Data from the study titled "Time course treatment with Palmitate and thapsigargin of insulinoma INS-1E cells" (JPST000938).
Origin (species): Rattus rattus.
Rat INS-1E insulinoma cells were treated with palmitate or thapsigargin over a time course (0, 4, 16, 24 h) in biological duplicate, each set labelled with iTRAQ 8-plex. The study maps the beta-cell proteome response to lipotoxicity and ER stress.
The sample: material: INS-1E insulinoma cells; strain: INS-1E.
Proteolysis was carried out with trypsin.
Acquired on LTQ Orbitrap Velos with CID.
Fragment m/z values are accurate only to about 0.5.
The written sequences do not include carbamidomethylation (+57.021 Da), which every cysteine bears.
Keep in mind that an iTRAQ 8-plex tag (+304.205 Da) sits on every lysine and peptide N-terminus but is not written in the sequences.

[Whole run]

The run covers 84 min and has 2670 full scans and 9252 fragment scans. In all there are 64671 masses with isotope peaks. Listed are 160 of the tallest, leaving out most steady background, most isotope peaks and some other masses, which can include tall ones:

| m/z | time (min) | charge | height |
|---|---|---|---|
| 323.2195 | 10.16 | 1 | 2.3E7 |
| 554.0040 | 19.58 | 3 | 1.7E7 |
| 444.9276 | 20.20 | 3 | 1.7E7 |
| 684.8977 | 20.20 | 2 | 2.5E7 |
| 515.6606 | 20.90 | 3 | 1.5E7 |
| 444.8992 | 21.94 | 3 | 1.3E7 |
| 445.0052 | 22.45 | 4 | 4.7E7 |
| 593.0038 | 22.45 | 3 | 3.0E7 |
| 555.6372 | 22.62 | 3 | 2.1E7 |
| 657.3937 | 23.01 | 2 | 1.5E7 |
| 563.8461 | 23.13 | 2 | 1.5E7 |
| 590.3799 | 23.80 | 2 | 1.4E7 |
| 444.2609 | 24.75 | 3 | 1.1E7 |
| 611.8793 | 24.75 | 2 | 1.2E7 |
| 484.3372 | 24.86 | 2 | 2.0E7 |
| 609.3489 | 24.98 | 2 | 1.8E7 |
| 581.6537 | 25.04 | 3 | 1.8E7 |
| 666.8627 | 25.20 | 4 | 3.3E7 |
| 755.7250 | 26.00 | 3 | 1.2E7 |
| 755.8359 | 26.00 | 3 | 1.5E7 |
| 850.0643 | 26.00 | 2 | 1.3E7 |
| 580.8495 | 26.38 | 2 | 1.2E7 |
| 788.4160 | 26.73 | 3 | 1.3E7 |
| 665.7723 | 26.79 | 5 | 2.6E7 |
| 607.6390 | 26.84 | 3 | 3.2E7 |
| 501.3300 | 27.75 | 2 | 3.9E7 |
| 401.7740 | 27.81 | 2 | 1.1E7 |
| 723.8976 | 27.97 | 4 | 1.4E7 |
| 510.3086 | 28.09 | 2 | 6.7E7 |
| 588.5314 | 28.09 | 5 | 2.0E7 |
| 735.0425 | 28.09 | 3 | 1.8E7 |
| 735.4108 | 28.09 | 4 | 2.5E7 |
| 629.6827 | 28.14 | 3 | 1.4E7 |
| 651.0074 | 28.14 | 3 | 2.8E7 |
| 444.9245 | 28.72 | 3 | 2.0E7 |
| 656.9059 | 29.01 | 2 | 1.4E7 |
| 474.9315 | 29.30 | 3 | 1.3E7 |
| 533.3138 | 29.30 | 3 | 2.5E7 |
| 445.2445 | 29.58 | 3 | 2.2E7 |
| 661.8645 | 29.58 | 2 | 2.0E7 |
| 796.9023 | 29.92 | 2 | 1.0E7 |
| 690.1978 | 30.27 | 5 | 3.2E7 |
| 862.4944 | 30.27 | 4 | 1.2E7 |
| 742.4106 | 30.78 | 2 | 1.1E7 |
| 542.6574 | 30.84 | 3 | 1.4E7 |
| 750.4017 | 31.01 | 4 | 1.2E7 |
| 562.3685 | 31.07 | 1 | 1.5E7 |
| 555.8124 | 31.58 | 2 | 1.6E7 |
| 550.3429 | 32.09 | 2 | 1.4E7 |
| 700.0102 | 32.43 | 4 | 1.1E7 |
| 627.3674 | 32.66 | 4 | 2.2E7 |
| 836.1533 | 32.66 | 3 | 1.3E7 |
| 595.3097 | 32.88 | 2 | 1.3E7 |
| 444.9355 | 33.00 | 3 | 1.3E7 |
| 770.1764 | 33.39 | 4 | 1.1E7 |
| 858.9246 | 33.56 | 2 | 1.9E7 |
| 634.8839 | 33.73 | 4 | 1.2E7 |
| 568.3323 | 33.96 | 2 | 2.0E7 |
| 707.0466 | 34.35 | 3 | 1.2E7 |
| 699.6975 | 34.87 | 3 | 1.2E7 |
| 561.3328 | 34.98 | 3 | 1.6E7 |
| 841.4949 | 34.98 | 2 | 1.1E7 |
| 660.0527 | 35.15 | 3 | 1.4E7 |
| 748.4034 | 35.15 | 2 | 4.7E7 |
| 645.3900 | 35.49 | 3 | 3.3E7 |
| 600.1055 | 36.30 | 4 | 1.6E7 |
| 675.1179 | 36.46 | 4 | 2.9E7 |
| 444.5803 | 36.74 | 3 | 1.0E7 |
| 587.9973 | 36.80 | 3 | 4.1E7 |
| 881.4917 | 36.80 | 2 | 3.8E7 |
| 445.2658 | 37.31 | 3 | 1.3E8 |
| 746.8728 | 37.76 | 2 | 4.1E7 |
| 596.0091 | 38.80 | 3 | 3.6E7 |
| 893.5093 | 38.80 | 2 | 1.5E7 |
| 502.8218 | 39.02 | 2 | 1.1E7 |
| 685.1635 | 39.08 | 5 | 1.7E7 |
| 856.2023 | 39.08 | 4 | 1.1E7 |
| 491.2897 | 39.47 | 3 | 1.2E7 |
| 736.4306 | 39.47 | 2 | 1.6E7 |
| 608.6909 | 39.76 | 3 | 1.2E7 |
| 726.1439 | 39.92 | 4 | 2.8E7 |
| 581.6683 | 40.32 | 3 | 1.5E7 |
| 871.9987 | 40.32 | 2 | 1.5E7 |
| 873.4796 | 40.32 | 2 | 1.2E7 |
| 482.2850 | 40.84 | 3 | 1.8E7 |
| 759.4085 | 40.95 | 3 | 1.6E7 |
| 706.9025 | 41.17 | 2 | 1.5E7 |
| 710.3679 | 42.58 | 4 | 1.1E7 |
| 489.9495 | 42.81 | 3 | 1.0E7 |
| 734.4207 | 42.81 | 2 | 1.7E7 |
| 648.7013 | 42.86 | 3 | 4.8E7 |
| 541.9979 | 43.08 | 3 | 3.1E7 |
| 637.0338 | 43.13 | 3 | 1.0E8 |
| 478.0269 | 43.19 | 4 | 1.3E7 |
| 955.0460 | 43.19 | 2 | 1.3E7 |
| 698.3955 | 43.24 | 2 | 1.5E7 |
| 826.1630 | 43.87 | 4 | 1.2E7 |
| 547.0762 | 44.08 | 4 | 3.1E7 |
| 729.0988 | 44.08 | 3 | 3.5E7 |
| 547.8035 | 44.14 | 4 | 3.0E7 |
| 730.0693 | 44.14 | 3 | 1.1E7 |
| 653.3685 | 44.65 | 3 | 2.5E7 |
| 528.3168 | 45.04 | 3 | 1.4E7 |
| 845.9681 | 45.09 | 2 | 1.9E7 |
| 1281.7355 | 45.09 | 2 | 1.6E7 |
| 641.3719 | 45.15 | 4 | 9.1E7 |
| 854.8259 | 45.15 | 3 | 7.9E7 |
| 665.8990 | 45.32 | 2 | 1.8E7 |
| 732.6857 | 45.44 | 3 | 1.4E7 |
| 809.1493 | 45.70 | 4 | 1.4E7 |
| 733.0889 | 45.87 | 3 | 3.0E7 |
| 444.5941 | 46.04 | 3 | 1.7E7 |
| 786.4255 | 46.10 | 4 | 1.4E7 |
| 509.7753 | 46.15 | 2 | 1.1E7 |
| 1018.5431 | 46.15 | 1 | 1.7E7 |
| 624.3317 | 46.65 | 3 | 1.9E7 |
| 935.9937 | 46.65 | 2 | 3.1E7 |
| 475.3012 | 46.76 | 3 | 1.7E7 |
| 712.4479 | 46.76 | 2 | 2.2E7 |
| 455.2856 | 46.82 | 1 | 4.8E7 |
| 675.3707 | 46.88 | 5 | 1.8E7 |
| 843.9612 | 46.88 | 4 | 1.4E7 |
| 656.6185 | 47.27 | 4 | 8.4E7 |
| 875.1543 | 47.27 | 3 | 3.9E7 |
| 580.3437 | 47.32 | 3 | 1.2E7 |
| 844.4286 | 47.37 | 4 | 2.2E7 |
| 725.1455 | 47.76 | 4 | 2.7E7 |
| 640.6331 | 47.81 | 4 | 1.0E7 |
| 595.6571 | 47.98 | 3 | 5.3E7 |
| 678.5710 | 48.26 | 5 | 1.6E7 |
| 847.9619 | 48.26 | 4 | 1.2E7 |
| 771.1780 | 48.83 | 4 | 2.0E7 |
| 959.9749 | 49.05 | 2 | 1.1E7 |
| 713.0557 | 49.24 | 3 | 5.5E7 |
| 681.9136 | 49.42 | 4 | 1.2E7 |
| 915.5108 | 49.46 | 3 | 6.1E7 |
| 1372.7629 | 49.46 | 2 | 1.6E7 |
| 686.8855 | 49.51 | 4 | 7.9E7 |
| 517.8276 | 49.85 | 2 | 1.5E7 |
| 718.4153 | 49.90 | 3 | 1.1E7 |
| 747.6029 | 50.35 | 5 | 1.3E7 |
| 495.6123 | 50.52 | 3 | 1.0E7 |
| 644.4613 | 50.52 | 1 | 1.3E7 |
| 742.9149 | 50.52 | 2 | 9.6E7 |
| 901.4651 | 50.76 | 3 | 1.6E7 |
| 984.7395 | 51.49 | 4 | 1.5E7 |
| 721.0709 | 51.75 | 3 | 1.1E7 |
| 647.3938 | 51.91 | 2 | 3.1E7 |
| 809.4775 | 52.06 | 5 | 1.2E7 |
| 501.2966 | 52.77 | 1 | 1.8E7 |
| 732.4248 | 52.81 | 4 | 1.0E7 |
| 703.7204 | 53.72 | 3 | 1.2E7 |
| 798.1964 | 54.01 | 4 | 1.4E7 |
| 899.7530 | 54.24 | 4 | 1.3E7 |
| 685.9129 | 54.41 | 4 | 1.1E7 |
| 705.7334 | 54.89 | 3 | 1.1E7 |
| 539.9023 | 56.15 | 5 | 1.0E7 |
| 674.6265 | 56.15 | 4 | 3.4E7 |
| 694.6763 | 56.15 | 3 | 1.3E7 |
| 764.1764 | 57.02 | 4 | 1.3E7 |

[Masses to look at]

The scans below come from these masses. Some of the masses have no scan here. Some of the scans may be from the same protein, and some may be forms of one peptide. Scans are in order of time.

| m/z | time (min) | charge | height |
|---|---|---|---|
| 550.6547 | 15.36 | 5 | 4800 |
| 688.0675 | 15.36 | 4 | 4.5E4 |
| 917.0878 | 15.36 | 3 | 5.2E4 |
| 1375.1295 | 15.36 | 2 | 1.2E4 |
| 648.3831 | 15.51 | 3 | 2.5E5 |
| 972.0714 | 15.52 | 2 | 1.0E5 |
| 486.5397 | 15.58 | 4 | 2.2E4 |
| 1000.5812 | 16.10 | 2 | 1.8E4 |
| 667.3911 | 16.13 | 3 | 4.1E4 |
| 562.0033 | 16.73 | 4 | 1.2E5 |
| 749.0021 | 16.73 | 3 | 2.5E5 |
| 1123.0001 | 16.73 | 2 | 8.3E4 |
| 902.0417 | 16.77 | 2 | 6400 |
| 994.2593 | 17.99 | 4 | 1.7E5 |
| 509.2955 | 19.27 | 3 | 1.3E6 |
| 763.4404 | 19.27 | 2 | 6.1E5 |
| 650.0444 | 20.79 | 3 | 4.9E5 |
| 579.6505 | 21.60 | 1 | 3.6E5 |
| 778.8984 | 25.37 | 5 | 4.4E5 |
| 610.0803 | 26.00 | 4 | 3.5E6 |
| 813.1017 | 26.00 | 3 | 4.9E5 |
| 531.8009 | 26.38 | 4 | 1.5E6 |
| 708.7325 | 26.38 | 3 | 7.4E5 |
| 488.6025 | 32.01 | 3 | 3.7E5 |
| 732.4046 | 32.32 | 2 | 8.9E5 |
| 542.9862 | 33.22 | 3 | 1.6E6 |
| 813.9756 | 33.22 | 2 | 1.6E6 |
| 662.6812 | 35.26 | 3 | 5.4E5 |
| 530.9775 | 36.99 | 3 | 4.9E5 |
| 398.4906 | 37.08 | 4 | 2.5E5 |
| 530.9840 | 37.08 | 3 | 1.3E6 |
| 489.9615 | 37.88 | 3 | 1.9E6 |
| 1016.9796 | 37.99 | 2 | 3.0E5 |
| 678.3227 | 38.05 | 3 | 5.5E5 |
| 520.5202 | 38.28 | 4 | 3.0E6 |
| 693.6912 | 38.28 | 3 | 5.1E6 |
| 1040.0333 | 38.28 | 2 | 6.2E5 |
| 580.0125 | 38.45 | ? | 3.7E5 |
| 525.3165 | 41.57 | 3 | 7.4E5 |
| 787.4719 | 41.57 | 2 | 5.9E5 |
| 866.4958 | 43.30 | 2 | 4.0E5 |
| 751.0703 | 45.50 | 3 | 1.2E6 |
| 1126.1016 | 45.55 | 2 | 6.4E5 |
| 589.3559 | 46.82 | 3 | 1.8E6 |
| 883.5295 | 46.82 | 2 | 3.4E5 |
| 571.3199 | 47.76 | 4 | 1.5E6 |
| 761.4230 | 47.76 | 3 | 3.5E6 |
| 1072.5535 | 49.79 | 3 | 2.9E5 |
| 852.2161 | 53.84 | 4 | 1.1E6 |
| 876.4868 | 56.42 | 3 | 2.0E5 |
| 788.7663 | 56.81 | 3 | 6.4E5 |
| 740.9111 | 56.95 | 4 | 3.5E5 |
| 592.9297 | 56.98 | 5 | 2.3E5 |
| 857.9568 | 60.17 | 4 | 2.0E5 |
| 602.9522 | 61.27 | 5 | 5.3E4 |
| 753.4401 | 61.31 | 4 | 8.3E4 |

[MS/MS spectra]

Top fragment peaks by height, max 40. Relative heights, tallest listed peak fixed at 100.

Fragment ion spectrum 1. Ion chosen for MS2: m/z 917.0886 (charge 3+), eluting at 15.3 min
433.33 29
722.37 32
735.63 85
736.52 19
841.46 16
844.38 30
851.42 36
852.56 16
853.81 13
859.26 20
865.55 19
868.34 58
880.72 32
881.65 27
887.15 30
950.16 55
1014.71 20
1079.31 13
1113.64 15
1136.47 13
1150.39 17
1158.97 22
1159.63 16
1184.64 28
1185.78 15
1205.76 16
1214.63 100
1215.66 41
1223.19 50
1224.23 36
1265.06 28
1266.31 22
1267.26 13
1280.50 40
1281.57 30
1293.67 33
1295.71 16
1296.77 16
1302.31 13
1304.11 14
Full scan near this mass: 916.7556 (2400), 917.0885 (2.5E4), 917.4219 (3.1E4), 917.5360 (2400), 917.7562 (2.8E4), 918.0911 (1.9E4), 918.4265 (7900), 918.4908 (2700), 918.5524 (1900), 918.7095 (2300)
Proposed peptide: QCEEGCPDRESGEGCSKR
Assignment confidence: fairly confident
Close rivals: none found
Ions assigned: y(10) 2+ (735.63), y(14) 2+ (950.16), b(8) (1280.50), b(4) (851.42), b(3) (722.37), b(8) iso1 (1281.57), b(1) (433.33), y(8) (1184.64), y(17) 2+ (1158.97), y(15) 2+ (1014.71), b(17) 3+ (859.26), b(4) iso1 (852.56), y(12) 2+ (841.46), y(8) iso1 (1185.78), y(16) 2+ (1079.31)

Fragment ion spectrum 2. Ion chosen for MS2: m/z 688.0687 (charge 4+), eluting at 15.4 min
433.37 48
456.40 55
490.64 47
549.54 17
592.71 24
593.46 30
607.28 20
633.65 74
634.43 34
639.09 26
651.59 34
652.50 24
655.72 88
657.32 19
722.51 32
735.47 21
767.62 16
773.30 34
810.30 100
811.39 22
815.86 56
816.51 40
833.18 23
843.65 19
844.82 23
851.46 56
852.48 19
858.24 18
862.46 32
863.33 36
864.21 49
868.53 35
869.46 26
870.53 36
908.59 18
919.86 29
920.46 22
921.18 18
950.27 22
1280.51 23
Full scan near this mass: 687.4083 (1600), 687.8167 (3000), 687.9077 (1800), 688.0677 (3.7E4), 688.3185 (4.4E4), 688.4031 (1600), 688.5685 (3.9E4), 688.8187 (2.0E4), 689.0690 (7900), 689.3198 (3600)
The same neutral mass as scan 1, in a different charge state and at about the same time. Recurring here: scan 1's b(1), b(3), b(4), b(8), y(10) 2+ and y(14) 2+.
Proposed peptide: QCEEGCPDRESGEGCSKR
Assignment confidence: confident
Close rivals: none found
Ions assigned: b(4) (851.46), y(5) 2+ (456.40), b(1) (433.37), y(10) 3+ (490.64), y(17) 3+ (773.30), b(3) (722.51), b(2) (593.46), b(13) 2+ (919.86), b(8) (1280.51), y(14) 2+ (950.27), y(10) 2+ (735.47), y(2) (607.28), y(9) 2+ (657.32), b(4) iso1 (852.48), b(5) (908.59), y(7) 2+ (549.54)

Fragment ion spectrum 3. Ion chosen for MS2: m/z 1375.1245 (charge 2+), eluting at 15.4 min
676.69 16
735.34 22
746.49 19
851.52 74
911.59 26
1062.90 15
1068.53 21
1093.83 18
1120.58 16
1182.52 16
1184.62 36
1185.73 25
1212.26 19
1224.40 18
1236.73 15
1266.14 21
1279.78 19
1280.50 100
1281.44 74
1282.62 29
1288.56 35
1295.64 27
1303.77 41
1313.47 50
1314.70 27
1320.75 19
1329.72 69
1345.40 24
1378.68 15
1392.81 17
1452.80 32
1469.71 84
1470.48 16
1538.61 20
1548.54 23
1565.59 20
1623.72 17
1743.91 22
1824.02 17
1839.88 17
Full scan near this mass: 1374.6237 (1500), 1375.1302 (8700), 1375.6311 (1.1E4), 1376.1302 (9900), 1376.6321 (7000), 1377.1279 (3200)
The same neutral mass as scan 1, in a different charge state and at about the same time. The peaks in common include that scan's b(4), b(8), y(8) and y(10) 2+.
Proposed peptide: QCEEGCPDRESGEGCSKR
Assignment confidence: fairly confident
Close rivals: none found
Ions assigned: b(8) (1280.50), y(10) (1469.71), b(4) (851.52), b(8) iso1 (1281.44), y(9) (1313.47), y(8) (1184.62), b(17) 2+ (1288.56), y(9)-H2O (1295.64), y(5) (911.59), y(8) iso1 (1185.73), b(10)-NH3 (1548.54), y(10) 2+ (735.34), b(6) (1068.53), b(10) (1565.59)

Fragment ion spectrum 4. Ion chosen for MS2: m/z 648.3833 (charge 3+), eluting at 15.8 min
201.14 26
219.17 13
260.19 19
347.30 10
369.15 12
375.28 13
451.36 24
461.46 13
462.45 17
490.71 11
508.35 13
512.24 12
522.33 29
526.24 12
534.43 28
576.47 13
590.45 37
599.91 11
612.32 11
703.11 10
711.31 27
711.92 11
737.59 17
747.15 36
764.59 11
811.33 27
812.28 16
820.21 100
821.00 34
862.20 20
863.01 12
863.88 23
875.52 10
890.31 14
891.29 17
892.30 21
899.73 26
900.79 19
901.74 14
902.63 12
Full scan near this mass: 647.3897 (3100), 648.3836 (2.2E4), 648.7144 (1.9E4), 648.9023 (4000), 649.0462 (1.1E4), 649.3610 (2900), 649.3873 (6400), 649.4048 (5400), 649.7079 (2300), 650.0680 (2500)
Proposed peptide: KGEGAQNQAK
Assignment confidence: confident
Close rivals: none found
Ions assigned: b(6) 2+ (590.45), b(9) 2+ (747.15), y(2) (522.33), b(8) 2+ (711.31), y(1) (451.36), b(3) 2+ (462.45), b(1) (737.59), b(5) 2+ (526.24), y(4) (764.59)

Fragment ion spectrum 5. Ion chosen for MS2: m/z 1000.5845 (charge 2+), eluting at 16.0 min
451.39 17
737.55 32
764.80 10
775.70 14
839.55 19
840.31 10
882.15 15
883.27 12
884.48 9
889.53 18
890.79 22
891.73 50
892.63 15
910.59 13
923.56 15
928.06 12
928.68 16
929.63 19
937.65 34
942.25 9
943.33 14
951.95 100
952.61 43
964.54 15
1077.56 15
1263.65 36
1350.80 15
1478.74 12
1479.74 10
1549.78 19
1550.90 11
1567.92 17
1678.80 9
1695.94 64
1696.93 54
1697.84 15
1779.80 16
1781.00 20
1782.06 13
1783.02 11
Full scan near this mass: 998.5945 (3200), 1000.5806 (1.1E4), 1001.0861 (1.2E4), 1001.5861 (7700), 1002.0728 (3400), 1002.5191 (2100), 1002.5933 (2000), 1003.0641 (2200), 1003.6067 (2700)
Proposed peptide: KGEANQNQAK
Assignment confidence: confident
Close rivals: none found
Ions assigned: y(9) (1263.65), b(1) (737.55), b(9) (1549.78), y(1) (451.39), b(7) (1350.80), y(7) (1077.56), b(3) (923.56), b(9) 2+ (775.70), b(8) (1478.74), b(9) iso1 (1550.90), b(8) iso1 (1479.74)

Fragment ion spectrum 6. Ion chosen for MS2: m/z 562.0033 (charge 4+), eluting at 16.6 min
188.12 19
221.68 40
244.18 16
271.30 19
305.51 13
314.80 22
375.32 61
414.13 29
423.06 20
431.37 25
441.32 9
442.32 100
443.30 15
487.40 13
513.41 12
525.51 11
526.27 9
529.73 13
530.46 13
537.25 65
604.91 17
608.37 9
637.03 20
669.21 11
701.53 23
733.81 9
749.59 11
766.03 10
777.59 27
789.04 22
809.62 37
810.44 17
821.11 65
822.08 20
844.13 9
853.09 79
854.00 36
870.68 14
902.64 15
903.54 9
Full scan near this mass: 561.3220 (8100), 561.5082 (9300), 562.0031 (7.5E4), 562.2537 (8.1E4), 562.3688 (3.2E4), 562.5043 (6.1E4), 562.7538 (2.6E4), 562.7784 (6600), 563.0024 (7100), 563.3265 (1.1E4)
Proposed peptide: HVSSEEAM[Oxidation]RECADM[Oxidation]TR
Assignment confidence: confident
Close rivals: none found
Ions assigned: b(1) (442.32), y(14) 2+ (853.09), b(1) 2+ (221.68), y(13) 2+ (809.62), y(11) 2+ (701.53), b(3) 2+ (314.80), y(10) 2+ (637.03), y(3) or b(5) 2+ (423.06), b(2) 2+ (271.30), y(15) 2+ (902.64), b(1) iso1 (443.30), b(6) 2+ (487.40), a(2) (513.41), y(12) 2+ (766.03)

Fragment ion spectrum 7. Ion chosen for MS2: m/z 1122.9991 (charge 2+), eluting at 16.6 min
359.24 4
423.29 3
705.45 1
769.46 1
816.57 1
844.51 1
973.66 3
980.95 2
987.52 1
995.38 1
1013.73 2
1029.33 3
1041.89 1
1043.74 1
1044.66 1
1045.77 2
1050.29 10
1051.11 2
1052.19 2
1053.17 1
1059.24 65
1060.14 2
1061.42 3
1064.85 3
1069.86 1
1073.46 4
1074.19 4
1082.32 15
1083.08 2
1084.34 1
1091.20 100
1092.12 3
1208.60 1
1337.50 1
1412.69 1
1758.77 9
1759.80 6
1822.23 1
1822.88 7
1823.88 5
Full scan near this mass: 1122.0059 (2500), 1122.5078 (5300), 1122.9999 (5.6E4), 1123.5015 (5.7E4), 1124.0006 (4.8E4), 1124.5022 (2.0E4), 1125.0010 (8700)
Proposed peptide: HVSSEEAM[Oxidation]RECADM[Oxidation]TR
Assignment confidence: fairly confident
Close rivals: none found
Ions assigned: b(13) (1822.88), b(13) iso1 (1823.88), b(6) (973.66), y(3) (423.29), y(6) (769.46)

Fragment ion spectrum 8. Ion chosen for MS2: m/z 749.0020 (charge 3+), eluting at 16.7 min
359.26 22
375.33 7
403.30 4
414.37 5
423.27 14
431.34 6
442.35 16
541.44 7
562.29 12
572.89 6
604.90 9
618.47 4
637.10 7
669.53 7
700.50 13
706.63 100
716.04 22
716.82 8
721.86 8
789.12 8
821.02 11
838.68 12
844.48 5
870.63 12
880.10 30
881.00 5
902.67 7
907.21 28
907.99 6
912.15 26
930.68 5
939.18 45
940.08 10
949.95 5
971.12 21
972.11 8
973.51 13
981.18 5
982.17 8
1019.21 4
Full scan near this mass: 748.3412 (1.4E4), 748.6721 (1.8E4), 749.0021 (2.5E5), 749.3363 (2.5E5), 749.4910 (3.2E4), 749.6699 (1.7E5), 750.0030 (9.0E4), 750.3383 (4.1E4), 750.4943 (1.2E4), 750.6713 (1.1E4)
Same neutral mass as scan 6, in a different charge state and at about the same time. Recurring here: that scan's b(1), y(10) 2+ and y(15) 2+.
Proposed peptide: HVSSEEAM[Oxidation]RECADM[Oxidation]TR
Assignment confidence: fairly confident
Close rivals: none found
Ions assigned: b(13) 2+ (912.15), b(1) (442.35), y(3) (423.27), b(6) (973.51), y(15) 2+ (902.67), b(2) (541.44), y(10) 2+ (637.10), a(1) (414.37), b(5) (844.48)

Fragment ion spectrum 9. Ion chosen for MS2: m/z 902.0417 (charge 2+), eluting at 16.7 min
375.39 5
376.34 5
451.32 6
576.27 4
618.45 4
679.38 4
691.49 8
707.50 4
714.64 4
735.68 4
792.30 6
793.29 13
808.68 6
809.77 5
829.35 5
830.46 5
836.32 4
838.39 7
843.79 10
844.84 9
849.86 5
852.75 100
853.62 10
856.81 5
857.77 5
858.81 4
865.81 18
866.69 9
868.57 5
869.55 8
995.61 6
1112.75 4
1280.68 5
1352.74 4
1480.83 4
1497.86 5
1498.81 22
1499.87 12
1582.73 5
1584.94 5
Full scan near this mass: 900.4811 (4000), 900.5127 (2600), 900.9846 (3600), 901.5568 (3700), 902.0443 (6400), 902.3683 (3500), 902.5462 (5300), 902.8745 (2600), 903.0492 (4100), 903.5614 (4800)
Proposed peptide: AKGPSESSK
Assignment confidence: fairly confident
Close rivals: none found
Ions assigned: b(3) (865.81), b(3) iso1 (866.69), y(7) (995.61), b(2) (808.68), y(1) (451.32), b(1) (376.34), b(8) (1352.74), y(8) 2+ (714.64)

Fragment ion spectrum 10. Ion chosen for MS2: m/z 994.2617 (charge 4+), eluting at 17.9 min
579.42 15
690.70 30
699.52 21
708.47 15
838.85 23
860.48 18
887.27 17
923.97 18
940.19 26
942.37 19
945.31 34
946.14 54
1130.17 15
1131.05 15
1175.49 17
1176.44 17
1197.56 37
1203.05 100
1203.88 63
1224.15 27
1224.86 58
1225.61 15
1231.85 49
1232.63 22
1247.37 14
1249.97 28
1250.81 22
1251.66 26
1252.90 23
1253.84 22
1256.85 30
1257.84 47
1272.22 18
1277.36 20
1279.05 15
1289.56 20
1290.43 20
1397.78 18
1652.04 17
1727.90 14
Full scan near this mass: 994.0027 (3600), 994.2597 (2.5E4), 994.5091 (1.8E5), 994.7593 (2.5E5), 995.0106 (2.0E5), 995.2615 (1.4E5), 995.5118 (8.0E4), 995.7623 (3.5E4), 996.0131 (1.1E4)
Proposed peptide: not identified

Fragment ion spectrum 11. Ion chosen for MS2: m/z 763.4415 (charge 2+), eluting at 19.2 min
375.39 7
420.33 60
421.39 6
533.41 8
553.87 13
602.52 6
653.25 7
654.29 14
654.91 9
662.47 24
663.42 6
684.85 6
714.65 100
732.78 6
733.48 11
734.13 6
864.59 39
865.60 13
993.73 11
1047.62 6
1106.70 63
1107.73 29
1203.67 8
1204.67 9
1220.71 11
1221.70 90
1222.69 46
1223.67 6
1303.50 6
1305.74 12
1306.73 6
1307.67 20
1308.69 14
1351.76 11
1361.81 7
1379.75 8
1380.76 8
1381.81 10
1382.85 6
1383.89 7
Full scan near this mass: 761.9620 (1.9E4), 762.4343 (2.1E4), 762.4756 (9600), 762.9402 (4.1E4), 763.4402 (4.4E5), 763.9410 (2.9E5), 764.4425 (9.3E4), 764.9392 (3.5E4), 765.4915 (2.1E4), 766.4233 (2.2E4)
Proposed peptide: DLEKQER
Assignment confidence: fairly confident
Close rivals: none found
Ions assigned: y(6) (1106.70), b(1) (420.33), y(4) (864.59), y(6) iso1 (1107.73), b(3) (662.47), y(6) 2+ (553.87), y(4) iso1 (865.60), y(5) (993.73), b(6) (1351.76), b(5)-H2O (1204.67), b(2) (533.41), b(3) iso1 (663.42), b(1) iso1 (421.39)

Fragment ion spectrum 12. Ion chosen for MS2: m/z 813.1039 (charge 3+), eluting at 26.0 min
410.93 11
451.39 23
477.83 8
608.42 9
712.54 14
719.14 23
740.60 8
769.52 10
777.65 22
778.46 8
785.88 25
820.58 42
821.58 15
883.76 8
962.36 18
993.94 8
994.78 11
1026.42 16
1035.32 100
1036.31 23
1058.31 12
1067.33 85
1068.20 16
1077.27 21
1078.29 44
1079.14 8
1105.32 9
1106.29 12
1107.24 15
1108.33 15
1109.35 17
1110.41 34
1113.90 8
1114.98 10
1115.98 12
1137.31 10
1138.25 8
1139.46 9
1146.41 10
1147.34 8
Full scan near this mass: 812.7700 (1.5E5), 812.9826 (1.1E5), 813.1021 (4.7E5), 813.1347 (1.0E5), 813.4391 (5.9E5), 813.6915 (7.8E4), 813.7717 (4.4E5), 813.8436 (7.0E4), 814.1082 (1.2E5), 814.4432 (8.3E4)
Proposed peptide: FRPDM[Oxidation]EEEEAKK
Assignment confidence: fairly confident
Close rivals: none found
Ions assigned: b(4) (820.58), y(1) (451.39), b(4) iso1 (821.58), b(4) 2+ (410.93), b(2) (608.42), y(3) 2+ (477.83), y(2) (883.76)

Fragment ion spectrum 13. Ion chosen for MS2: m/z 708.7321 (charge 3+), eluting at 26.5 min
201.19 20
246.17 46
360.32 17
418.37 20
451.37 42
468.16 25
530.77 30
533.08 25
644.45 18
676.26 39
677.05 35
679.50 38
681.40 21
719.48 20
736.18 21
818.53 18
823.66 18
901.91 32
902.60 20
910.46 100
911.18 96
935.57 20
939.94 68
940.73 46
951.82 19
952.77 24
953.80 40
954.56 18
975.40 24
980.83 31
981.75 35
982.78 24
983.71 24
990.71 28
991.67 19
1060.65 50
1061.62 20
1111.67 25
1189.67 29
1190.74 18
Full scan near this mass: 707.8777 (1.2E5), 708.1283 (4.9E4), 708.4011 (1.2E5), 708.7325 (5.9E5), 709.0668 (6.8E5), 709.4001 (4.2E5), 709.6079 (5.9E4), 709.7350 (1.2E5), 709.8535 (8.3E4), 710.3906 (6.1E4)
Proposed peptide: REEVLEEGAKEAR
Assignment confidence: confident
Close rivals: none found
Ions assigned: b(11) 2+ (939.94), b(6) (1060.65), y(2) (246.17), b(6) 2+ (530.77), b(7) (1189.67), y(6) 2+ (468.16), y(7) 2+ (533.08), b(12) 2+ (975.40), b(3) (719.48), b(6) iso1 (1061.62), y(6) (935.57), b(7) iso1 (1190.74), y(12)-H2O 2+ (823.66), b(4) (818.53), b(3) 2+ (360.32)

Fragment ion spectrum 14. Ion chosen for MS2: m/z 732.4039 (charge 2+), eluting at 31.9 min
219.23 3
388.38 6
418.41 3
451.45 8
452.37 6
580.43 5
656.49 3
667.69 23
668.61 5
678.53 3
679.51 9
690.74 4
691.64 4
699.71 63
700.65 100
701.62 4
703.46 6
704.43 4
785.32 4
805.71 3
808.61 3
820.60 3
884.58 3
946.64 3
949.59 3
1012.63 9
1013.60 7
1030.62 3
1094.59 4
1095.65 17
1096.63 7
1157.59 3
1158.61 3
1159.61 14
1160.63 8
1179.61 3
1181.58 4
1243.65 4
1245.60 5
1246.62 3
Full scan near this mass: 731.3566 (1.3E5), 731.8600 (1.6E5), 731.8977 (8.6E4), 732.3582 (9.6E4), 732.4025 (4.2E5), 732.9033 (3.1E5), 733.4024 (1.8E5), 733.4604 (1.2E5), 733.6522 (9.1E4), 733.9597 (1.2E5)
Proposed peptide: M[Oxidation]GFEVEK
Assignment confidence: fairly confident
Close rivals: none found
Ions assigned: y(3) (679.51), y(6) (1012.63), y(1) (451.45), b(6) (1013.60), b(1) (452.37), y(2) (580.43), b(4) (785.32), b(5) (884.58), y(4) (808.61), b(3) (656.49)

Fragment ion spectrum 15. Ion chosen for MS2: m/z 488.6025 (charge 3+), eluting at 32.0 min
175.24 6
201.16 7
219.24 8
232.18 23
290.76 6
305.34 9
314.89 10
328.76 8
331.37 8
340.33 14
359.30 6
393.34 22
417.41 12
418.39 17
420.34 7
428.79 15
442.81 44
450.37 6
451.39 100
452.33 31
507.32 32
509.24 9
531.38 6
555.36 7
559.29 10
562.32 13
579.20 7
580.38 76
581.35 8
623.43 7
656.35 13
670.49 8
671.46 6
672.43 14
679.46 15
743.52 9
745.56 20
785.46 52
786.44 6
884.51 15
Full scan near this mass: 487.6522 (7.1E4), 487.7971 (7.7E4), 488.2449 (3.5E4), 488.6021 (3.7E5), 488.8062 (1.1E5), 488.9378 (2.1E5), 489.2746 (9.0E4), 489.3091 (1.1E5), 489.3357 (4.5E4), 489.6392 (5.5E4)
The same neutral mass as scan 14, at another charge and at about the same time. Shared peaks include scan 14's b(3), b(4), b(5), y(1), y(2) and y(3).
Proposed peptide: M[Oxidation]GFEVEK
Assignment confidence: confident
Close rivals: none found
Ions assigned: y(1) (451.39), y(2) (580.38), b(4) (785.46), b(5) 2+ (442.81), b(4) 2+ (393.34), y(3) (679.46), b(5) (884.51), y(3) 2+ (340.33), y(2)-H2O (562.32), b(3) (656.35), b(2) (509.24), y(2) iso1 (581.35), b(4) iso1 (786.44), y(2) 2+ (290.76)

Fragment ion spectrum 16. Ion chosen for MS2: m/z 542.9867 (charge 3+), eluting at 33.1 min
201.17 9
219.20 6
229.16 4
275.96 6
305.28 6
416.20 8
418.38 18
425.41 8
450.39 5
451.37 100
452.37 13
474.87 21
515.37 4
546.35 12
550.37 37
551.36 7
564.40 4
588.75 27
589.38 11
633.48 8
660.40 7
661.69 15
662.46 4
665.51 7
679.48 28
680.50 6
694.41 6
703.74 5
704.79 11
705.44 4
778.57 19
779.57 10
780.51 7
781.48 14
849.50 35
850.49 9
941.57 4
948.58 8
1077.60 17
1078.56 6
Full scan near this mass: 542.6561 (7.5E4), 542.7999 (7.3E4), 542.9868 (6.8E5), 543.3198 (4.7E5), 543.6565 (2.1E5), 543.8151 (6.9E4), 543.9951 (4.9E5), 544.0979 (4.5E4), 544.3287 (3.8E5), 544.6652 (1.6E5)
Proposed peptide: LQSSEVEVK
Assignment confidence: confident
Close rivals: none found
Ions assigned: y(1) (451.37), y(2) (550.37), b(5) (849.50), y(3) (679.48), b(8) 2+ (588.75), b(6) 2+ (474.87), y(4) (778.57), b(1) (418.38), b(7) (1077.60), y(1) iso1 (452.37), b(2) (546.35), y(4) iso1 (779.57), b(5) iso1 (850.49), b(5)-H2O 2+ (416.20), b(6) (948.58), b(5) 2+ (425.41), b(3) (633.48), y(2) iso1 (551.36), y(3) iso1 (680.50), b(7) iso1 (1078.56), y(2) 2+ (275.96)

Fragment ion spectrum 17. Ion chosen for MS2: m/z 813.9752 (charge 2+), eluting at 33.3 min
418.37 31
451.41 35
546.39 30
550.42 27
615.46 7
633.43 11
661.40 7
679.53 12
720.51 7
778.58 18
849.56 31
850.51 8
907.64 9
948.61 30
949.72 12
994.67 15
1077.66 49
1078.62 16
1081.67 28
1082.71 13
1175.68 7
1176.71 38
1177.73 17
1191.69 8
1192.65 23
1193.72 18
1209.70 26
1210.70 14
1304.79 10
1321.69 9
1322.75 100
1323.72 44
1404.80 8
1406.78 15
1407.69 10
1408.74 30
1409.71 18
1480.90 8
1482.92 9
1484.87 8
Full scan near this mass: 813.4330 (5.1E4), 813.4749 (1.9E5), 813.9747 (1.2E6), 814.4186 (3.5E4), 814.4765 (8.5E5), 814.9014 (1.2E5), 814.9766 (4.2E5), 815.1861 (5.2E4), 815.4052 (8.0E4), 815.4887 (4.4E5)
Same neutral mass as scan 16, in a different charge state and at about the same time. Shared peaks include scan 16's b(3), b(5), b(6), b(7), y(1), y(2), y(3) and y(4).
Proposed peptide: LQSSEVEVK
Assignment confidence: confident
Close rivals: none found
Ions assigned: b(7) (1077.66), b(8) (1176.71), y(1) (451.41), b(5) (849.56), b(1) (418.37), b(2) (546.39), b(6) (948.61), y(7) (1081.67), y(2) (550.42), y(8) (1209.70), y(8)-NH3 (1192.65), y(8)-NH3 iso1 (1193.72), y(4) (778.58), b(8) iso1 (1177.73), b(7) iso1 (1078.62), y(6) (994.67), y(8) iso1 (1210.70), y(7) iso1 (1082.71), b(6) iso1 (949.72), y(3) (679.53), b(3) (633.43), y(5) (907.64), y(8)-H2O (1191.69), b(5) iso1 (850.51), b(4) (720.51), y(3)-H2O (661.40), b(3)-H2O (615.46)

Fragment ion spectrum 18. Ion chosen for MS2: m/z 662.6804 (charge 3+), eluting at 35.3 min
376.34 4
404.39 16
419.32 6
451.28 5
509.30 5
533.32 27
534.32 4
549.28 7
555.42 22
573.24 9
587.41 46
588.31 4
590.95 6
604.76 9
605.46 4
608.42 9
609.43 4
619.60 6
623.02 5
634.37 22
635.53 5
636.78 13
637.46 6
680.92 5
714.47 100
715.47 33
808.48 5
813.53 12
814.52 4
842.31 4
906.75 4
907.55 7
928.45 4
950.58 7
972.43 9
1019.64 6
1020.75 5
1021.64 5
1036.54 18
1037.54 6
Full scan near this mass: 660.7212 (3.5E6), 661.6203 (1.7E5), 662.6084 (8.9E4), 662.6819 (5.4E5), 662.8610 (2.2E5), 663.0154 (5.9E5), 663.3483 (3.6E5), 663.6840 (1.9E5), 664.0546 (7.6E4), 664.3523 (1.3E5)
Proposed peptide: NM[Oxidation]QNVEHVPLTLDR
Assignment confidence: confident
Close rivals: none found
Ions assigned: y(6) (714.47), b(7) 2+ (587.41), y(6) iso1 (715.47), b(6) (1036.54), b(8) 2+ (636.78), y(7) (813.53), b(5) (907.55), y(8) (950.58), b(2)-NH3 (549.28), b(1) (419.32), b(6) iso1 (1037.54), b(4) (808.48), b(13) 2+ (906.75), y(7) iso1 (814.52)

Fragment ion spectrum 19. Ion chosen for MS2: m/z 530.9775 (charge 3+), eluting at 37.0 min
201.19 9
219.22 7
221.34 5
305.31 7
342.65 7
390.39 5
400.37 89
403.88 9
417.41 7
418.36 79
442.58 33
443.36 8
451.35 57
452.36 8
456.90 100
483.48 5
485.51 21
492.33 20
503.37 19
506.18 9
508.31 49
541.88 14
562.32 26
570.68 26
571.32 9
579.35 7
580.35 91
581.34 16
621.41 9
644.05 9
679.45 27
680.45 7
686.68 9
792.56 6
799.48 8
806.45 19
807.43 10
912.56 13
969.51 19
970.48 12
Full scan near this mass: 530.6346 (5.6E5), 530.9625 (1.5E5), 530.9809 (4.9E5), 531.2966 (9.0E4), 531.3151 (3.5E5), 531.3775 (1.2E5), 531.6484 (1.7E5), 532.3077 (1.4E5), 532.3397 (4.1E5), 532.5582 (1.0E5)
Proposed peptide: HLEDLVEK
Assignment confidence: confident
Close rivals: none found
Ions assigned: b(5) 2+ (456.90), y(2) (580.35), b(4) 2+ (400.37), y(1) (451.35), y(3) (679.45), b(7) 2+ (570.68), y(2) iso1 (581.34), b(5) (912.56), b(6) 2+ (506.18), y(1) iso1 (452.36), b(4) (799.48), y(3) iso1 (680.45), b(3) 2+ (342.65), y(4) (792.56)

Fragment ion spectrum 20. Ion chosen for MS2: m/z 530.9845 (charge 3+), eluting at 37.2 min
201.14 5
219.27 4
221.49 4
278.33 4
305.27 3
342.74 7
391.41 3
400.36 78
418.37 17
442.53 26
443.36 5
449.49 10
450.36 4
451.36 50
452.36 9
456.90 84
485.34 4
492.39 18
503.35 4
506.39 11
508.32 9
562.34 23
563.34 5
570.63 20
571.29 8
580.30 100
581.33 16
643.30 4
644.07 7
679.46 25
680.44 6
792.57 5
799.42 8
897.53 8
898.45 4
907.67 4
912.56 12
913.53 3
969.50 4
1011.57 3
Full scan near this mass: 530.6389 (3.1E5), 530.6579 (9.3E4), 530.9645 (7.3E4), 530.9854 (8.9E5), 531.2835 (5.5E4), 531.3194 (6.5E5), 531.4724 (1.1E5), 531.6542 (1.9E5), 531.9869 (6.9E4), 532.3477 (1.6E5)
Same precursor as scan 19 and at about the same time. The peaks in common include that scan's b(5), b(5) 2+, b(6) 2+, b(7) 2+, y(1), y(2), y(3) and y(4).
Proposed peptide: HLEDLVEK
Assignment confidence: confident
Close rivals: none found
Ions assigned: y(2) (580.30), b(5) 2+ (456.90), b(4) 2+ (400.36), y(1) (451.36), y(3) (679.46), b(7) 2+ (570.63), y(2) iso1 (581.33), b(5) (912.56), b(6) 2+ (506.39), y(1) iso1 (452.36), b(4) (799.42), b(3) 2+ (342.74), y(3) iso1 (680.44), y(4) (792.57), y(5) (907.67), b(2) 2+ (278.33), b(6) (1011.57), b(5) iso1 (913.53), b(4)-H2O 2+ (391.41)

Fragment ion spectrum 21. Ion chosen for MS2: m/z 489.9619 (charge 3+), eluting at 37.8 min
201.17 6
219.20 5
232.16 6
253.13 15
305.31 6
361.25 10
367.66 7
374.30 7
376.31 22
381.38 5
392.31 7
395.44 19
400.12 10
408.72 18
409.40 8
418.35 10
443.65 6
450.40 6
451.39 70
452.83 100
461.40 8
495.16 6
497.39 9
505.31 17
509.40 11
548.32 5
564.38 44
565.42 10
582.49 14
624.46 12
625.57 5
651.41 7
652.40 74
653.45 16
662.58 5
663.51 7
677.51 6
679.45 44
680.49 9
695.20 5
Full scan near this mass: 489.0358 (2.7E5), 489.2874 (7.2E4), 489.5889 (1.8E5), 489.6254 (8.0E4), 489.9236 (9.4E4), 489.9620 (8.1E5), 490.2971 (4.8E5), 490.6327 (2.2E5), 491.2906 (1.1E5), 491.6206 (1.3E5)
Proposed peptide: SLFHDIK
Assignment confidence: confident
Close rivals: none found
Ions assigned: b(5) 2+ (452.83), b(3) (652.40), y(1) (451.39), y(3) (679.45), y(2) (564.38), b(4) 2+ (395.44), y(4) 2+ (408.72), b(2) (505.31), b(3) iso1 (653.45), b(2) 2+ (253.13), a(3) (624.46), b(6) 2+ (509.40), y(2) iso1 (565.42), y(3) iso1 (680.49), b(1) (392.31)

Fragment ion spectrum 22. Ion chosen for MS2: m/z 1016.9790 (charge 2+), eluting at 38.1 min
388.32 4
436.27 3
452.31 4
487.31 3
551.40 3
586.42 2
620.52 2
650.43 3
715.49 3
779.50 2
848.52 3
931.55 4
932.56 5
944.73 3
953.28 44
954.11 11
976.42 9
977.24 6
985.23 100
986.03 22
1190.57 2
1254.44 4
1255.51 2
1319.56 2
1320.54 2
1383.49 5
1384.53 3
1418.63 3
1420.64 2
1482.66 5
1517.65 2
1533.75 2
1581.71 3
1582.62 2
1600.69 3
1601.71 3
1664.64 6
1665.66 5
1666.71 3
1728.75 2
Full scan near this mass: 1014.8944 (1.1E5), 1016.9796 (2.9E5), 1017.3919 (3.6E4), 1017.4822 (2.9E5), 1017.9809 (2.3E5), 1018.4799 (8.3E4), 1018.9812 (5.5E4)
Proposed peptide: M[Oxidation]VVECVM[Oxidation]NNAICTR
Assignment confidence: fairly confident
Close rivals: none found
Ions assigned: y(11) (1383.49), y(12) (1482.66), b(1) (452.31), y(10) (1254.44), y(11) iso1 (1384.53), y(13) (1581.71), y(7) (848.52), b(2) (551.40), b(3) (650.43), y(3) (436.27), y(5) (620.52), y(10) iso1 (1255.51), b(4) (779.50), y(13) iso1 (1582.62)

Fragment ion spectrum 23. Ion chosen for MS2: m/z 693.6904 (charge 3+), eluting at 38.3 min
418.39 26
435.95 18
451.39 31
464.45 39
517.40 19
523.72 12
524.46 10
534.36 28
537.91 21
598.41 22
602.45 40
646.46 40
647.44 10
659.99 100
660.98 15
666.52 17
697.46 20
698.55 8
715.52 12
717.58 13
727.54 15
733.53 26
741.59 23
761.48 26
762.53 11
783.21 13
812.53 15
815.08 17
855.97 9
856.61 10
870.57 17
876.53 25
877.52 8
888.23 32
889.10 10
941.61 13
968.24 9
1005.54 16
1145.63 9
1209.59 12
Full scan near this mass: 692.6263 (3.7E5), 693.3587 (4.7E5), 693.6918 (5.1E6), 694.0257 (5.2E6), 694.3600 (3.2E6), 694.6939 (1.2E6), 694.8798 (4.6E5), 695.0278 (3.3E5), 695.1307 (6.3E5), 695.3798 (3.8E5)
Proposed peptide: LVESHGFEDYM[Oxidation]K
Assignment confidence: confident
Close rivals: none found
Ions assigned: b(9) 2+ (659.99), b(3) (646.46), b(8) 2+ (602.45), b(6) 2+ (464.45), y(1) (451.39), b(4) (733.53), y(3) (761.48), b(1) (418.39), y(4) (876.53), b(10) 2+ (741.59), y(2) (598.41), b(7) 2+ (537.91), b(2) (517.40), b(5) 2+ (435.95), b(5) (870.57), b(11) 2+ (815.08), y(5) (1005.54), y(9) 2+ (717.58), y(7) (1209.59), b(4)-H2O (715.52), y(3) iso1 (762.53), b(3) iso1 (647.44), y(4) iso1 (877.52)

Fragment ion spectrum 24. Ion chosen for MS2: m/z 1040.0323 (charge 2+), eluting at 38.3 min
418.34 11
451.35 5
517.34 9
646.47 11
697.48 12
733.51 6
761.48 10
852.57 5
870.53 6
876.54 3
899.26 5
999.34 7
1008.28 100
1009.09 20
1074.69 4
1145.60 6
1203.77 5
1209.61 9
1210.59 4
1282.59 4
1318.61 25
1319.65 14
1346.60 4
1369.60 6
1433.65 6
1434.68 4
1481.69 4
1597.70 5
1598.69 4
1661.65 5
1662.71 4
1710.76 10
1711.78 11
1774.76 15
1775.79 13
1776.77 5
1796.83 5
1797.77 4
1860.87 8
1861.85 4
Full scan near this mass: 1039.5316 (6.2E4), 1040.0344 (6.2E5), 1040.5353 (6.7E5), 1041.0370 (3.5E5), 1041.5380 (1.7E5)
Same neutral mass as scan 23, in a different charge state and at about the same time. Shared peaks include that scan's b(2), b(3), b(4), b(5), y(1), y(3), y(4) and y(7).
Proposed peptide: LVESHGFEDYM[Oxidation]K
Assignment confidence: confident
Close rivals: none found
Ions assigned: b(9) (1318.61), b(9) iso1 (1319.65), b(1) (418.34), b(3) (646.47), y(3) (761.48), b(2) (517.34), y(7) (1209.61), y(9) (1433.65), b(5) (870.53), b(4) (733.51), b(8) (1203.77), y(1) (451.35), b(5)-H2O (852.57), b(7) (1074.69), y(7) iso1 (1210.59), b(10) (1481.69), y(9) iso1 (1434.68), y(8) (1346.60), y(4) (876.54)

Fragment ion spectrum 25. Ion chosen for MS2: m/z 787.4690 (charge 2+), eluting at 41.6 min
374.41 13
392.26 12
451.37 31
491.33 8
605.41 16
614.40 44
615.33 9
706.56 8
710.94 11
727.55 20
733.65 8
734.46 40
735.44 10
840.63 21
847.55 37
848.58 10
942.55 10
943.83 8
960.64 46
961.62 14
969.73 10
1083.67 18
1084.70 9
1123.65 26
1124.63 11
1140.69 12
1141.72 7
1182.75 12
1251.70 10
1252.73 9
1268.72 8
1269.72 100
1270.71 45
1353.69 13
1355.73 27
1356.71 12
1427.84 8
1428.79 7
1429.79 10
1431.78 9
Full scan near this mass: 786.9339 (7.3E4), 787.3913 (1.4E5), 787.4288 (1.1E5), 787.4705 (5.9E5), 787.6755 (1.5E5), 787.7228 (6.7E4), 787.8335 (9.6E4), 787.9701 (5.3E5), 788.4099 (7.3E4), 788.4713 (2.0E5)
Proposed peptide: SVNELIYK
Assignment confidence: confident
Close rivals: none found
Ions assigned: b(6) (960.64), y(2) (614.40), b(4) (734.46), b(5) (847.55), y(1) (451.37), b(7) (1123.65), y(4) (840.63), y(3) (727.55), y(6) (1083.67), b(3) (605.41), b(6) iso1 (961.62), y(7) (1182.75), b(1) (392.26), b(7) iso1 (1124.63), y(5) (969.73), b(4) iso1 (735.44), b(6)-H2O (942.55), b(5) iso1 (848.58), y(2) iso1 (615.33), y(6) iso1 (1084.70), b(2) (491.33), a(4) (706.56)

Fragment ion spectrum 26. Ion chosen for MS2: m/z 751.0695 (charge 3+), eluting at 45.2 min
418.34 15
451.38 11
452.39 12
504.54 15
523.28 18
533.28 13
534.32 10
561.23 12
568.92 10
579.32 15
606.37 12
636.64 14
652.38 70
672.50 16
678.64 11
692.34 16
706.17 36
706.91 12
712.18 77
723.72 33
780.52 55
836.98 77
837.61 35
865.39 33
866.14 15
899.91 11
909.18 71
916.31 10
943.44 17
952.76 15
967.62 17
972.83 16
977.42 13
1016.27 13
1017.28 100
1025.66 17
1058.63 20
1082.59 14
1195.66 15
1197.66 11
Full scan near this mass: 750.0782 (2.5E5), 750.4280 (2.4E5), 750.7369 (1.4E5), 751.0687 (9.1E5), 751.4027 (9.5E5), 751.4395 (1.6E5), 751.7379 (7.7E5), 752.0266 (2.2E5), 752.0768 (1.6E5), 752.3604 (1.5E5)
Proposed peptide: KATVQM[Oxidation]EFLGSSETV
Assignment confidence: confident
Close rivals: none found
Ions assigned: b(13) 2+ (1017.28), b(9) 2+ (836.98), b(11) 2+ (909.18), a(2) or b(8) 2+ (780.52), b(10) 2+ (865.39), b(14)-H2O 2+ (1058.63), y(7) (692.34), b(12) 2+ (952.76), y(6) (579.32), b(7) 2+ (706.91), y(6)-H2O (561.23), b(5) 2+ (568.92)

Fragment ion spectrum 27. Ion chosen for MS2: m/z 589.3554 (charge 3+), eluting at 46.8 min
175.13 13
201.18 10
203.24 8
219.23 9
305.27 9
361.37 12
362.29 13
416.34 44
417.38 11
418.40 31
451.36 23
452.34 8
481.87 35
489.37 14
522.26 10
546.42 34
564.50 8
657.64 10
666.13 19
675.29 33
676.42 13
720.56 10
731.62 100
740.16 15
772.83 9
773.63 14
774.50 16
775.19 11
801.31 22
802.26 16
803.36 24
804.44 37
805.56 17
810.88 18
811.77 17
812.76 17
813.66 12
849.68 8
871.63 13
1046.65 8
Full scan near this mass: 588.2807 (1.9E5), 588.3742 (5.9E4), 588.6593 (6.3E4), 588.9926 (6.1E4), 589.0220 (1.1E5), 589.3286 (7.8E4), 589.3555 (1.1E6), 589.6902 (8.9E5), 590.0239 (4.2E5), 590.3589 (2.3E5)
Proposed peptide: LQEELEKLR
Assignment confidence: confident
Close rivals: none found
Ions assigned: y(4)-H2O 2+ (416.34), b(4) (804.44), y(5) 2+ (481.87), b(2) or y(6) 2+ (546.42), b(3) or y(8) 2+ (675.29), b(1) (418.40), y(8)-H2O 2+ (666.13), b(4) iso1 (805.56), b(7) 2+ (740.16), y(1) (175.13), y(3) (720.56), y(4) (849.68), b(6) (1046.65)

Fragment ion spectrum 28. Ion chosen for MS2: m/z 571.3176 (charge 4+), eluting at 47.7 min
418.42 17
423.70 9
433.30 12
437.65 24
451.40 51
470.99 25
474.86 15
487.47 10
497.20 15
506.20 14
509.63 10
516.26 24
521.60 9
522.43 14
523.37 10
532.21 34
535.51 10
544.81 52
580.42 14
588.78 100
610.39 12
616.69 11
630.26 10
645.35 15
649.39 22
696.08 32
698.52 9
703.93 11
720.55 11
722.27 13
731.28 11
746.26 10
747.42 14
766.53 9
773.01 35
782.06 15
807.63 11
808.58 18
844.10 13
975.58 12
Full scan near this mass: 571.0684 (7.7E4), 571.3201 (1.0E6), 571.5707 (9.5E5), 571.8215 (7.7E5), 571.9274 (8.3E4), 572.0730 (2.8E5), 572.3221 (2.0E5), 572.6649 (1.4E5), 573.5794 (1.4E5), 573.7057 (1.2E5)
Proposed peptide: LCAATATILDKPEDR
Assignment confidence: confident
Close rivals: none found
Ions assigned: y(7) 2+ (588.78), b(8)-H2O 2+ (544.81), y(11)-H2O 2+ (773.01), y(6) 2+ (532.21), y(9) 2+ (696.08), y(4) (516.26), b(3) (649.39), b(1) (418.42), y(8) 2+ (645.35), y(5) 2+ (474.86), b(7) 2+ (497.20), y(11) 2+ (782.06), b(9) 2+ (610.39), b(4) (720.55)

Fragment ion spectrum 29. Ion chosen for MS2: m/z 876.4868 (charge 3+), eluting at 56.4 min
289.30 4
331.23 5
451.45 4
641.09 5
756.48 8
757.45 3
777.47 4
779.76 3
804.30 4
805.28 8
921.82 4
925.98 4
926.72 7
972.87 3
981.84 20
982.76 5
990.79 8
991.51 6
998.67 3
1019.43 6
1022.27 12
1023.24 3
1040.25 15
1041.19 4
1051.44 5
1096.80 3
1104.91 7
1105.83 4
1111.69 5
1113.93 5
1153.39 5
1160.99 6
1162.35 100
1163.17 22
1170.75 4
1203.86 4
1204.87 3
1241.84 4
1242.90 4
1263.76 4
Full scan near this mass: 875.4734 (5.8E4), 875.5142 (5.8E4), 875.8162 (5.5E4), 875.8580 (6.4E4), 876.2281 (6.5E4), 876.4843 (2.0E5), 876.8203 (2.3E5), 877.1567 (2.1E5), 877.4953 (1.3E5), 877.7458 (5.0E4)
Proposed peptide: PFVELETNLPASRIPAGLENR
Assignment confidence: fairly confident
Close rivals: none found
Ions assigned: y(18)-H2O 2+ (981.84), y(19) 2+ or b(17)-H2O 2+ (1040.25), y(15) 2+ (805.28), y(7) (756.48), y(18) 2+ (990.79), b(6) (1019.43), y(20) 2+ (1113.93), y(12) 2+ (641.09), b(4) (777.47), y(12)-NH3 (1263.76), y(2) (289.30), y(17) 2+ (925.98), y(7) iso1 (757.45)

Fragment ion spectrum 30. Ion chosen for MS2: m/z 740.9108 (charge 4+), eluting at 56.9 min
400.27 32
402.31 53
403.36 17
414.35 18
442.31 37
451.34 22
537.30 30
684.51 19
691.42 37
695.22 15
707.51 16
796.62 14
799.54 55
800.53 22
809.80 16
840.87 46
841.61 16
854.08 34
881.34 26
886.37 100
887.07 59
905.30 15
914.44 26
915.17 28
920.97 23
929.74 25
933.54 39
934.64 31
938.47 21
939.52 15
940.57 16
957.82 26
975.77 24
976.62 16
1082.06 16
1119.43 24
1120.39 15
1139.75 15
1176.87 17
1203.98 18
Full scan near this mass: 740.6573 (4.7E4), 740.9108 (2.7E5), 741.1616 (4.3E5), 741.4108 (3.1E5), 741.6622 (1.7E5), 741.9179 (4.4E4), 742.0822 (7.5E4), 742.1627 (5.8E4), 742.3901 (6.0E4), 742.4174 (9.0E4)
Proposed peptide: HLEDLVEKLRGELESSDQVR
Assignment confidence: confident
Close rivals: none found
Ions assigned: b(4) (799.54), y(3) (402.31), y(19) 3+ (840.87), y(8) (933.54), y(6) (691.42), b(1) (442.31), b(17) 3+ (854.08), b(4) 2+ (400.27), b(19) 3+ (929.74), y(14) 2+ (975.77), b(4) iso1 (800.53), b(3) (684.51), y(18) 2+ (1203.98), a(1) (414.35), y(3) iso1 (403.36), y(16) 2+ (1082.06), y(12) 2+ (695.22)

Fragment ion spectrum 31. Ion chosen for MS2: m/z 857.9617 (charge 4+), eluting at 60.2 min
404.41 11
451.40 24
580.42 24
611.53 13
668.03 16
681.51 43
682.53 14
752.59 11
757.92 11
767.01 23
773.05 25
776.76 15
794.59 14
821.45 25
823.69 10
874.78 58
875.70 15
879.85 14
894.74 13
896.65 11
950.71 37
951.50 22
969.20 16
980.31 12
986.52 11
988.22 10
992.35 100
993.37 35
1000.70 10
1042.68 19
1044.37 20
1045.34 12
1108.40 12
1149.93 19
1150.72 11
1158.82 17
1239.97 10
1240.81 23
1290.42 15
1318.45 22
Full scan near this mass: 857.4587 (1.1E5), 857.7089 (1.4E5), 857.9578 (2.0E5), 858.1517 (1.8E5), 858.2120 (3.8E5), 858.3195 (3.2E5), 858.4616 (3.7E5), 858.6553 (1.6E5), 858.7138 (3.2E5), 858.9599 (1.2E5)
Proposed peptide: GLFYFDNSFRPVPLEQTYVGITEK
Assignment confidence: fairly confident
Close rivals: none found
Ions assigned: b(12) 2+ (874.78), y(3) (681.51), y(6) (950.71), y(1) (451.40), y(2) (580.42), b(20) 2+ (1318.45), b(15) 2+ (1044.37), b(17)-H2O 2+ (1149.93), b(17) 2+ (1158.82), b(10) 2+ (776.76), y(4) (794.59), y(3) iso1 (682.53), b(16) 2+ (1108.40)

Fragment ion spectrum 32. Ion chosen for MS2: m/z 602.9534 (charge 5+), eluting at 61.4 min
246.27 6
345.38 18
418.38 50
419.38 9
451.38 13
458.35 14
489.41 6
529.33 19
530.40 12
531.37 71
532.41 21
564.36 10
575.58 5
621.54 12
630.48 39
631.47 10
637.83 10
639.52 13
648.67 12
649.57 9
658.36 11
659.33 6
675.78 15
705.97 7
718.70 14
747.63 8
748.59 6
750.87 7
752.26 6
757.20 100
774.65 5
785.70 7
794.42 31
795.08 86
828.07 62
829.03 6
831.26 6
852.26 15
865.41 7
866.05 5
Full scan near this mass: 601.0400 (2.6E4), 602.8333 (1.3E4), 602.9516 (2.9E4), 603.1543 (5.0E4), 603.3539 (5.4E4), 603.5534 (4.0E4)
Proposed peptide: LIVLDEIHLLHDDRGPVLEALVAR
Assignment confidence: confident
Close rivals: none found
Ions assigned: y(20) 3+ (757.20), b(2) (531.37), b(1) (418.38), b(3) (630.48), y(21) 3+ (794.42), b(2) iso1 (532.41), y(5) (529.33), y(3) (345.38), y(18) 3+ or b(9) 2+ (675.78), y(19) 3+ (718.70), y(4) (458.35), y(12)-H2O 2+ (639.52), y(12) 2+ (648.67), y(6) (658.36), y(17) 3+ (637.83), b(3) iso1 (631.47), b(1) iso1 (419.38), b(17) 3+ (747.63), y(13) 2+ (705.97), y(15) 2+ (831.26), y(6) iso1 (659.33), y(2) (246.27), y(14) 2+ (774.65)

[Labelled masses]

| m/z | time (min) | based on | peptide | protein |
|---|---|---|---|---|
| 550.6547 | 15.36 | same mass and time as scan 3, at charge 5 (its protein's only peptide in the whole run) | QCEEGCPDRESGEGCSKR | Htatsf1 (rests on one peptide) |
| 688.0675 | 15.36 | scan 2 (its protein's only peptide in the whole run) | QCEEGCPDRESGEGCSKR | Htatsf1 (rests on one peptide) |
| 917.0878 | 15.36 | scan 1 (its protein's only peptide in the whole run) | QCEEGCPDRESGEGCSKR | Htatsf1 (rests on one peptide) |
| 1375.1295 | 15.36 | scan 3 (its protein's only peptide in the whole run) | QCEEGCPDRESGEGCSKR | Htatsf1 (rests on one peptide) |
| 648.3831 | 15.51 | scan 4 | KGEGAQNQAK | Rrbp1 |
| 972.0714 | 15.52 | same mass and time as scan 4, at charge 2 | KGEGAQNQAK | Rrbp1 |
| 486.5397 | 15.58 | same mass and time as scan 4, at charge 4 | KGEGAQNQAK | Rrbp1 |
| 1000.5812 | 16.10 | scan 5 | KGEANQNQAK | Rrbp1 |
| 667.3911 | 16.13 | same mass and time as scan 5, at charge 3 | KGEANQNQAK | Rrbp1 |
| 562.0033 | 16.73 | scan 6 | HVSSEEAM[Oxidation]RECADM[Oxidation]TR | Tceal6 |
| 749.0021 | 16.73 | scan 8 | HVSSEEAM[Oxidation]RECADM[Oxidation]TR | Tceal6 |
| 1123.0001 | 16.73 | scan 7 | HVSSEEAM[Oxidation]RECADM[Oxidation]TR | Tceal6 |
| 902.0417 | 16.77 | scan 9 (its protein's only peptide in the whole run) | AKGPSESSK | Dtd1 (rests on one peptide) |
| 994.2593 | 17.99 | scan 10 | not assigned | - |
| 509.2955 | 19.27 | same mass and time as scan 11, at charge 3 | DLEKQER | Hyou1 |
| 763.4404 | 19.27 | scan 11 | DLEKQER | Hyou1 |
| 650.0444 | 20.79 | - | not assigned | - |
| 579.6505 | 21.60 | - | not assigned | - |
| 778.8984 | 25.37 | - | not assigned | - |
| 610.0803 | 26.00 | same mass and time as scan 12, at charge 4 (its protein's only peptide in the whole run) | FRPDM[Oxidation]EEEEAKK | Psmb7 (rests on one peptide) |
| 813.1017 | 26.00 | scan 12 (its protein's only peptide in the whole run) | FRPDM[Oxidation]EEEEAKK | Psmb7 (rests on one peptide) |
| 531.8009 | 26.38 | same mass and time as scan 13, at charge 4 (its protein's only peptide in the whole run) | REEVLEEGAKEAR | Map1a (rests on one peptide) |
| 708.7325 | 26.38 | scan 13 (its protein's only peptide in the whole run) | REEVLEEGAKEAR | Map1a (rests on one peptide) |
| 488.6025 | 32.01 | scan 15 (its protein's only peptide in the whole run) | M[Oxidation]GFEVEK | Atxn10 (rests on one peptide) |
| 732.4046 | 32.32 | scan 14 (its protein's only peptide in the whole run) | M[Oxidation]GFEVEK | Atxn10 (rests on one peptide) |
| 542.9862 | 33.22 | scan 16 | LQSSEVEVK | Rrbp1 |
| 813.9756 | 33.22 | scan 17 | LQSSEVEVK | Rrbp1 |
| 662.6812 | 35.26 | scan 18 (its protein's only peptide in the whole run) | NM[Oxidation]QNVEHVPLTLDR | Psmb1 (rests on one peptide) |
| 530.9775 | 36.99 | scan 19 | HLEDLVEK | Rrbp1 |
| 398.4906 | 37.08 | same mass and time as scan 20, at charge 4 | HLEDLVEK | Rrbp1 |
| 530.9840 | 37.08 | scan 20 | HLEDLVEK | Rrbp1 |
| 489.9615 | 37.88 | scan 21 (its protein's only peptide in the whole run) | SLFHDIK | Anxa10 (rests on one peptide) |
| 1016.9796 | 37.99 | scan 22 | M[Oxidation]VVECVM[Oxidation]NNAICTR | Fabp5 |
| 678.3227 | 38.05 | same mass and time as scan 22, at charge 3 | M[Oxidation]VVECVM[Oxidation]NNAICTR | Fabp5 |
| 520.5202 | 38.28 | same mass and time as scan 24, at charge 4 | LVESHGFEDYM[Oxidation]K | Fabp5 |
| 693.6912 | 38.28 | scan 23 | LVESHGFEDYM[Oxidation]K | Fabp5 |
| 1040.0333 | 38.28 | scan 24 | LVESHGFEDYM[Oxidation]K | Fabp5 |
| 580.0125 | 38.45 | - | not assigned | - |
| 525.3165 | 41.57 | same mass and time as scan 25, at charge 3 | SVNELIYK | Rpl7 |
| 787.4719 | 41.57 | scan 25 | SVNELIYK | Rpl7 |
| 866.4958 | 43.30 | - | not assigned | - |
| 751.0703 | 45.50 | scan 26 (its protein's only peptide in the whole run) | KATVQM[Oxidation]EFLGSSETV | Slc2a2 (rests on one peptide) |
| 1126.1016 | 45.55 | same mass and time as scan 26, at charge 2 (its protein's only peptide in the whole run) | KATVQM[Oxidation]EFLGSSETV | Slc2a2 (rests on one peptide) |
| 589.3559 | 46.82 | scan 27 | LQEELEKLR | Rrbp1 |
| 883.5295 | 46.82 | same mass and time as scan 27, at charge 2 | LQEELEKLR | Rrbp1 |
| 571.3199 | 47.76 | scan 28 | LCAATATILDKPEDR | Ddt |
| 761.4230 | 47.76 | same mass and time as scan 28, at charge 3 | LCAATATILDKPEDR | Ddt |
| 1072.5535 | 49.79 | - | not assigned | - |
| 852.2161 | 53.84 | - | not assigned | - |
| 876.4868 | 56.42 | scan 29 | PFVELETNLPASRIPAGLENR | Ddt |
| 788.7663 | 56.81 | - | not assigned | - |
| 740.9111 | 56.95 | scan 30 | HLEDLVEKLRGELESSDQVR | Rrbp1 |
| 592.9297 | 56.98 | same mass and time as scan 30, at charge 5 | HLEDLVEKLRGELESSDQVR | Rrbp1 |
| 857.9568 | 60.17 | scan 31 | GLFYFDNSFRPVPLEQTYVGITEK | Snrnp200 |
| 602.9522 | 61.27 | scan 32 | LIVLDEIHLLHDDRGPVLEALVAR | Snrnp200 |
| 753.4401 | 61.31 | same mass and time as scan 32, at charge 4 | LIVLDEIHLLHDDRGPVLEALVAR | Snrnp200 |

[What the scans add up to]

- Scans 4, 5, 16, 17, 19, 20, 27 and 30: 6 peptides of Ribosome-binding protein 1 (Rrbp1, F1M853, Rattus norvegicus). These scans cover residues 210-219, 371-380, 972-980, 1223-1242 and 1368-1376 of its 1453 residues.
- Scans 22, 23 and 24: 2 peptides of Fatty acid-binding protein 5 (Fabp5, P55053, Rattus norvegicus). These scans cover residues 13-24 and 116-129 of its 135 residues.
- Scans 28 and 29: 2 peptides of D-dopachrome decarboxylase (Ddt, P80254, Rattus norvegicus). These scans cover residues 2-37 of its 118 residues.
- Scans 31 and 32: 2 peptides of U5 small nuclear ribonucleoprotein 200 kDa helicase (Snrnp200, F1LNJ2, Rattus norvegicus). These scans cover residues 611-634 and 672-695 of its 2139 residues.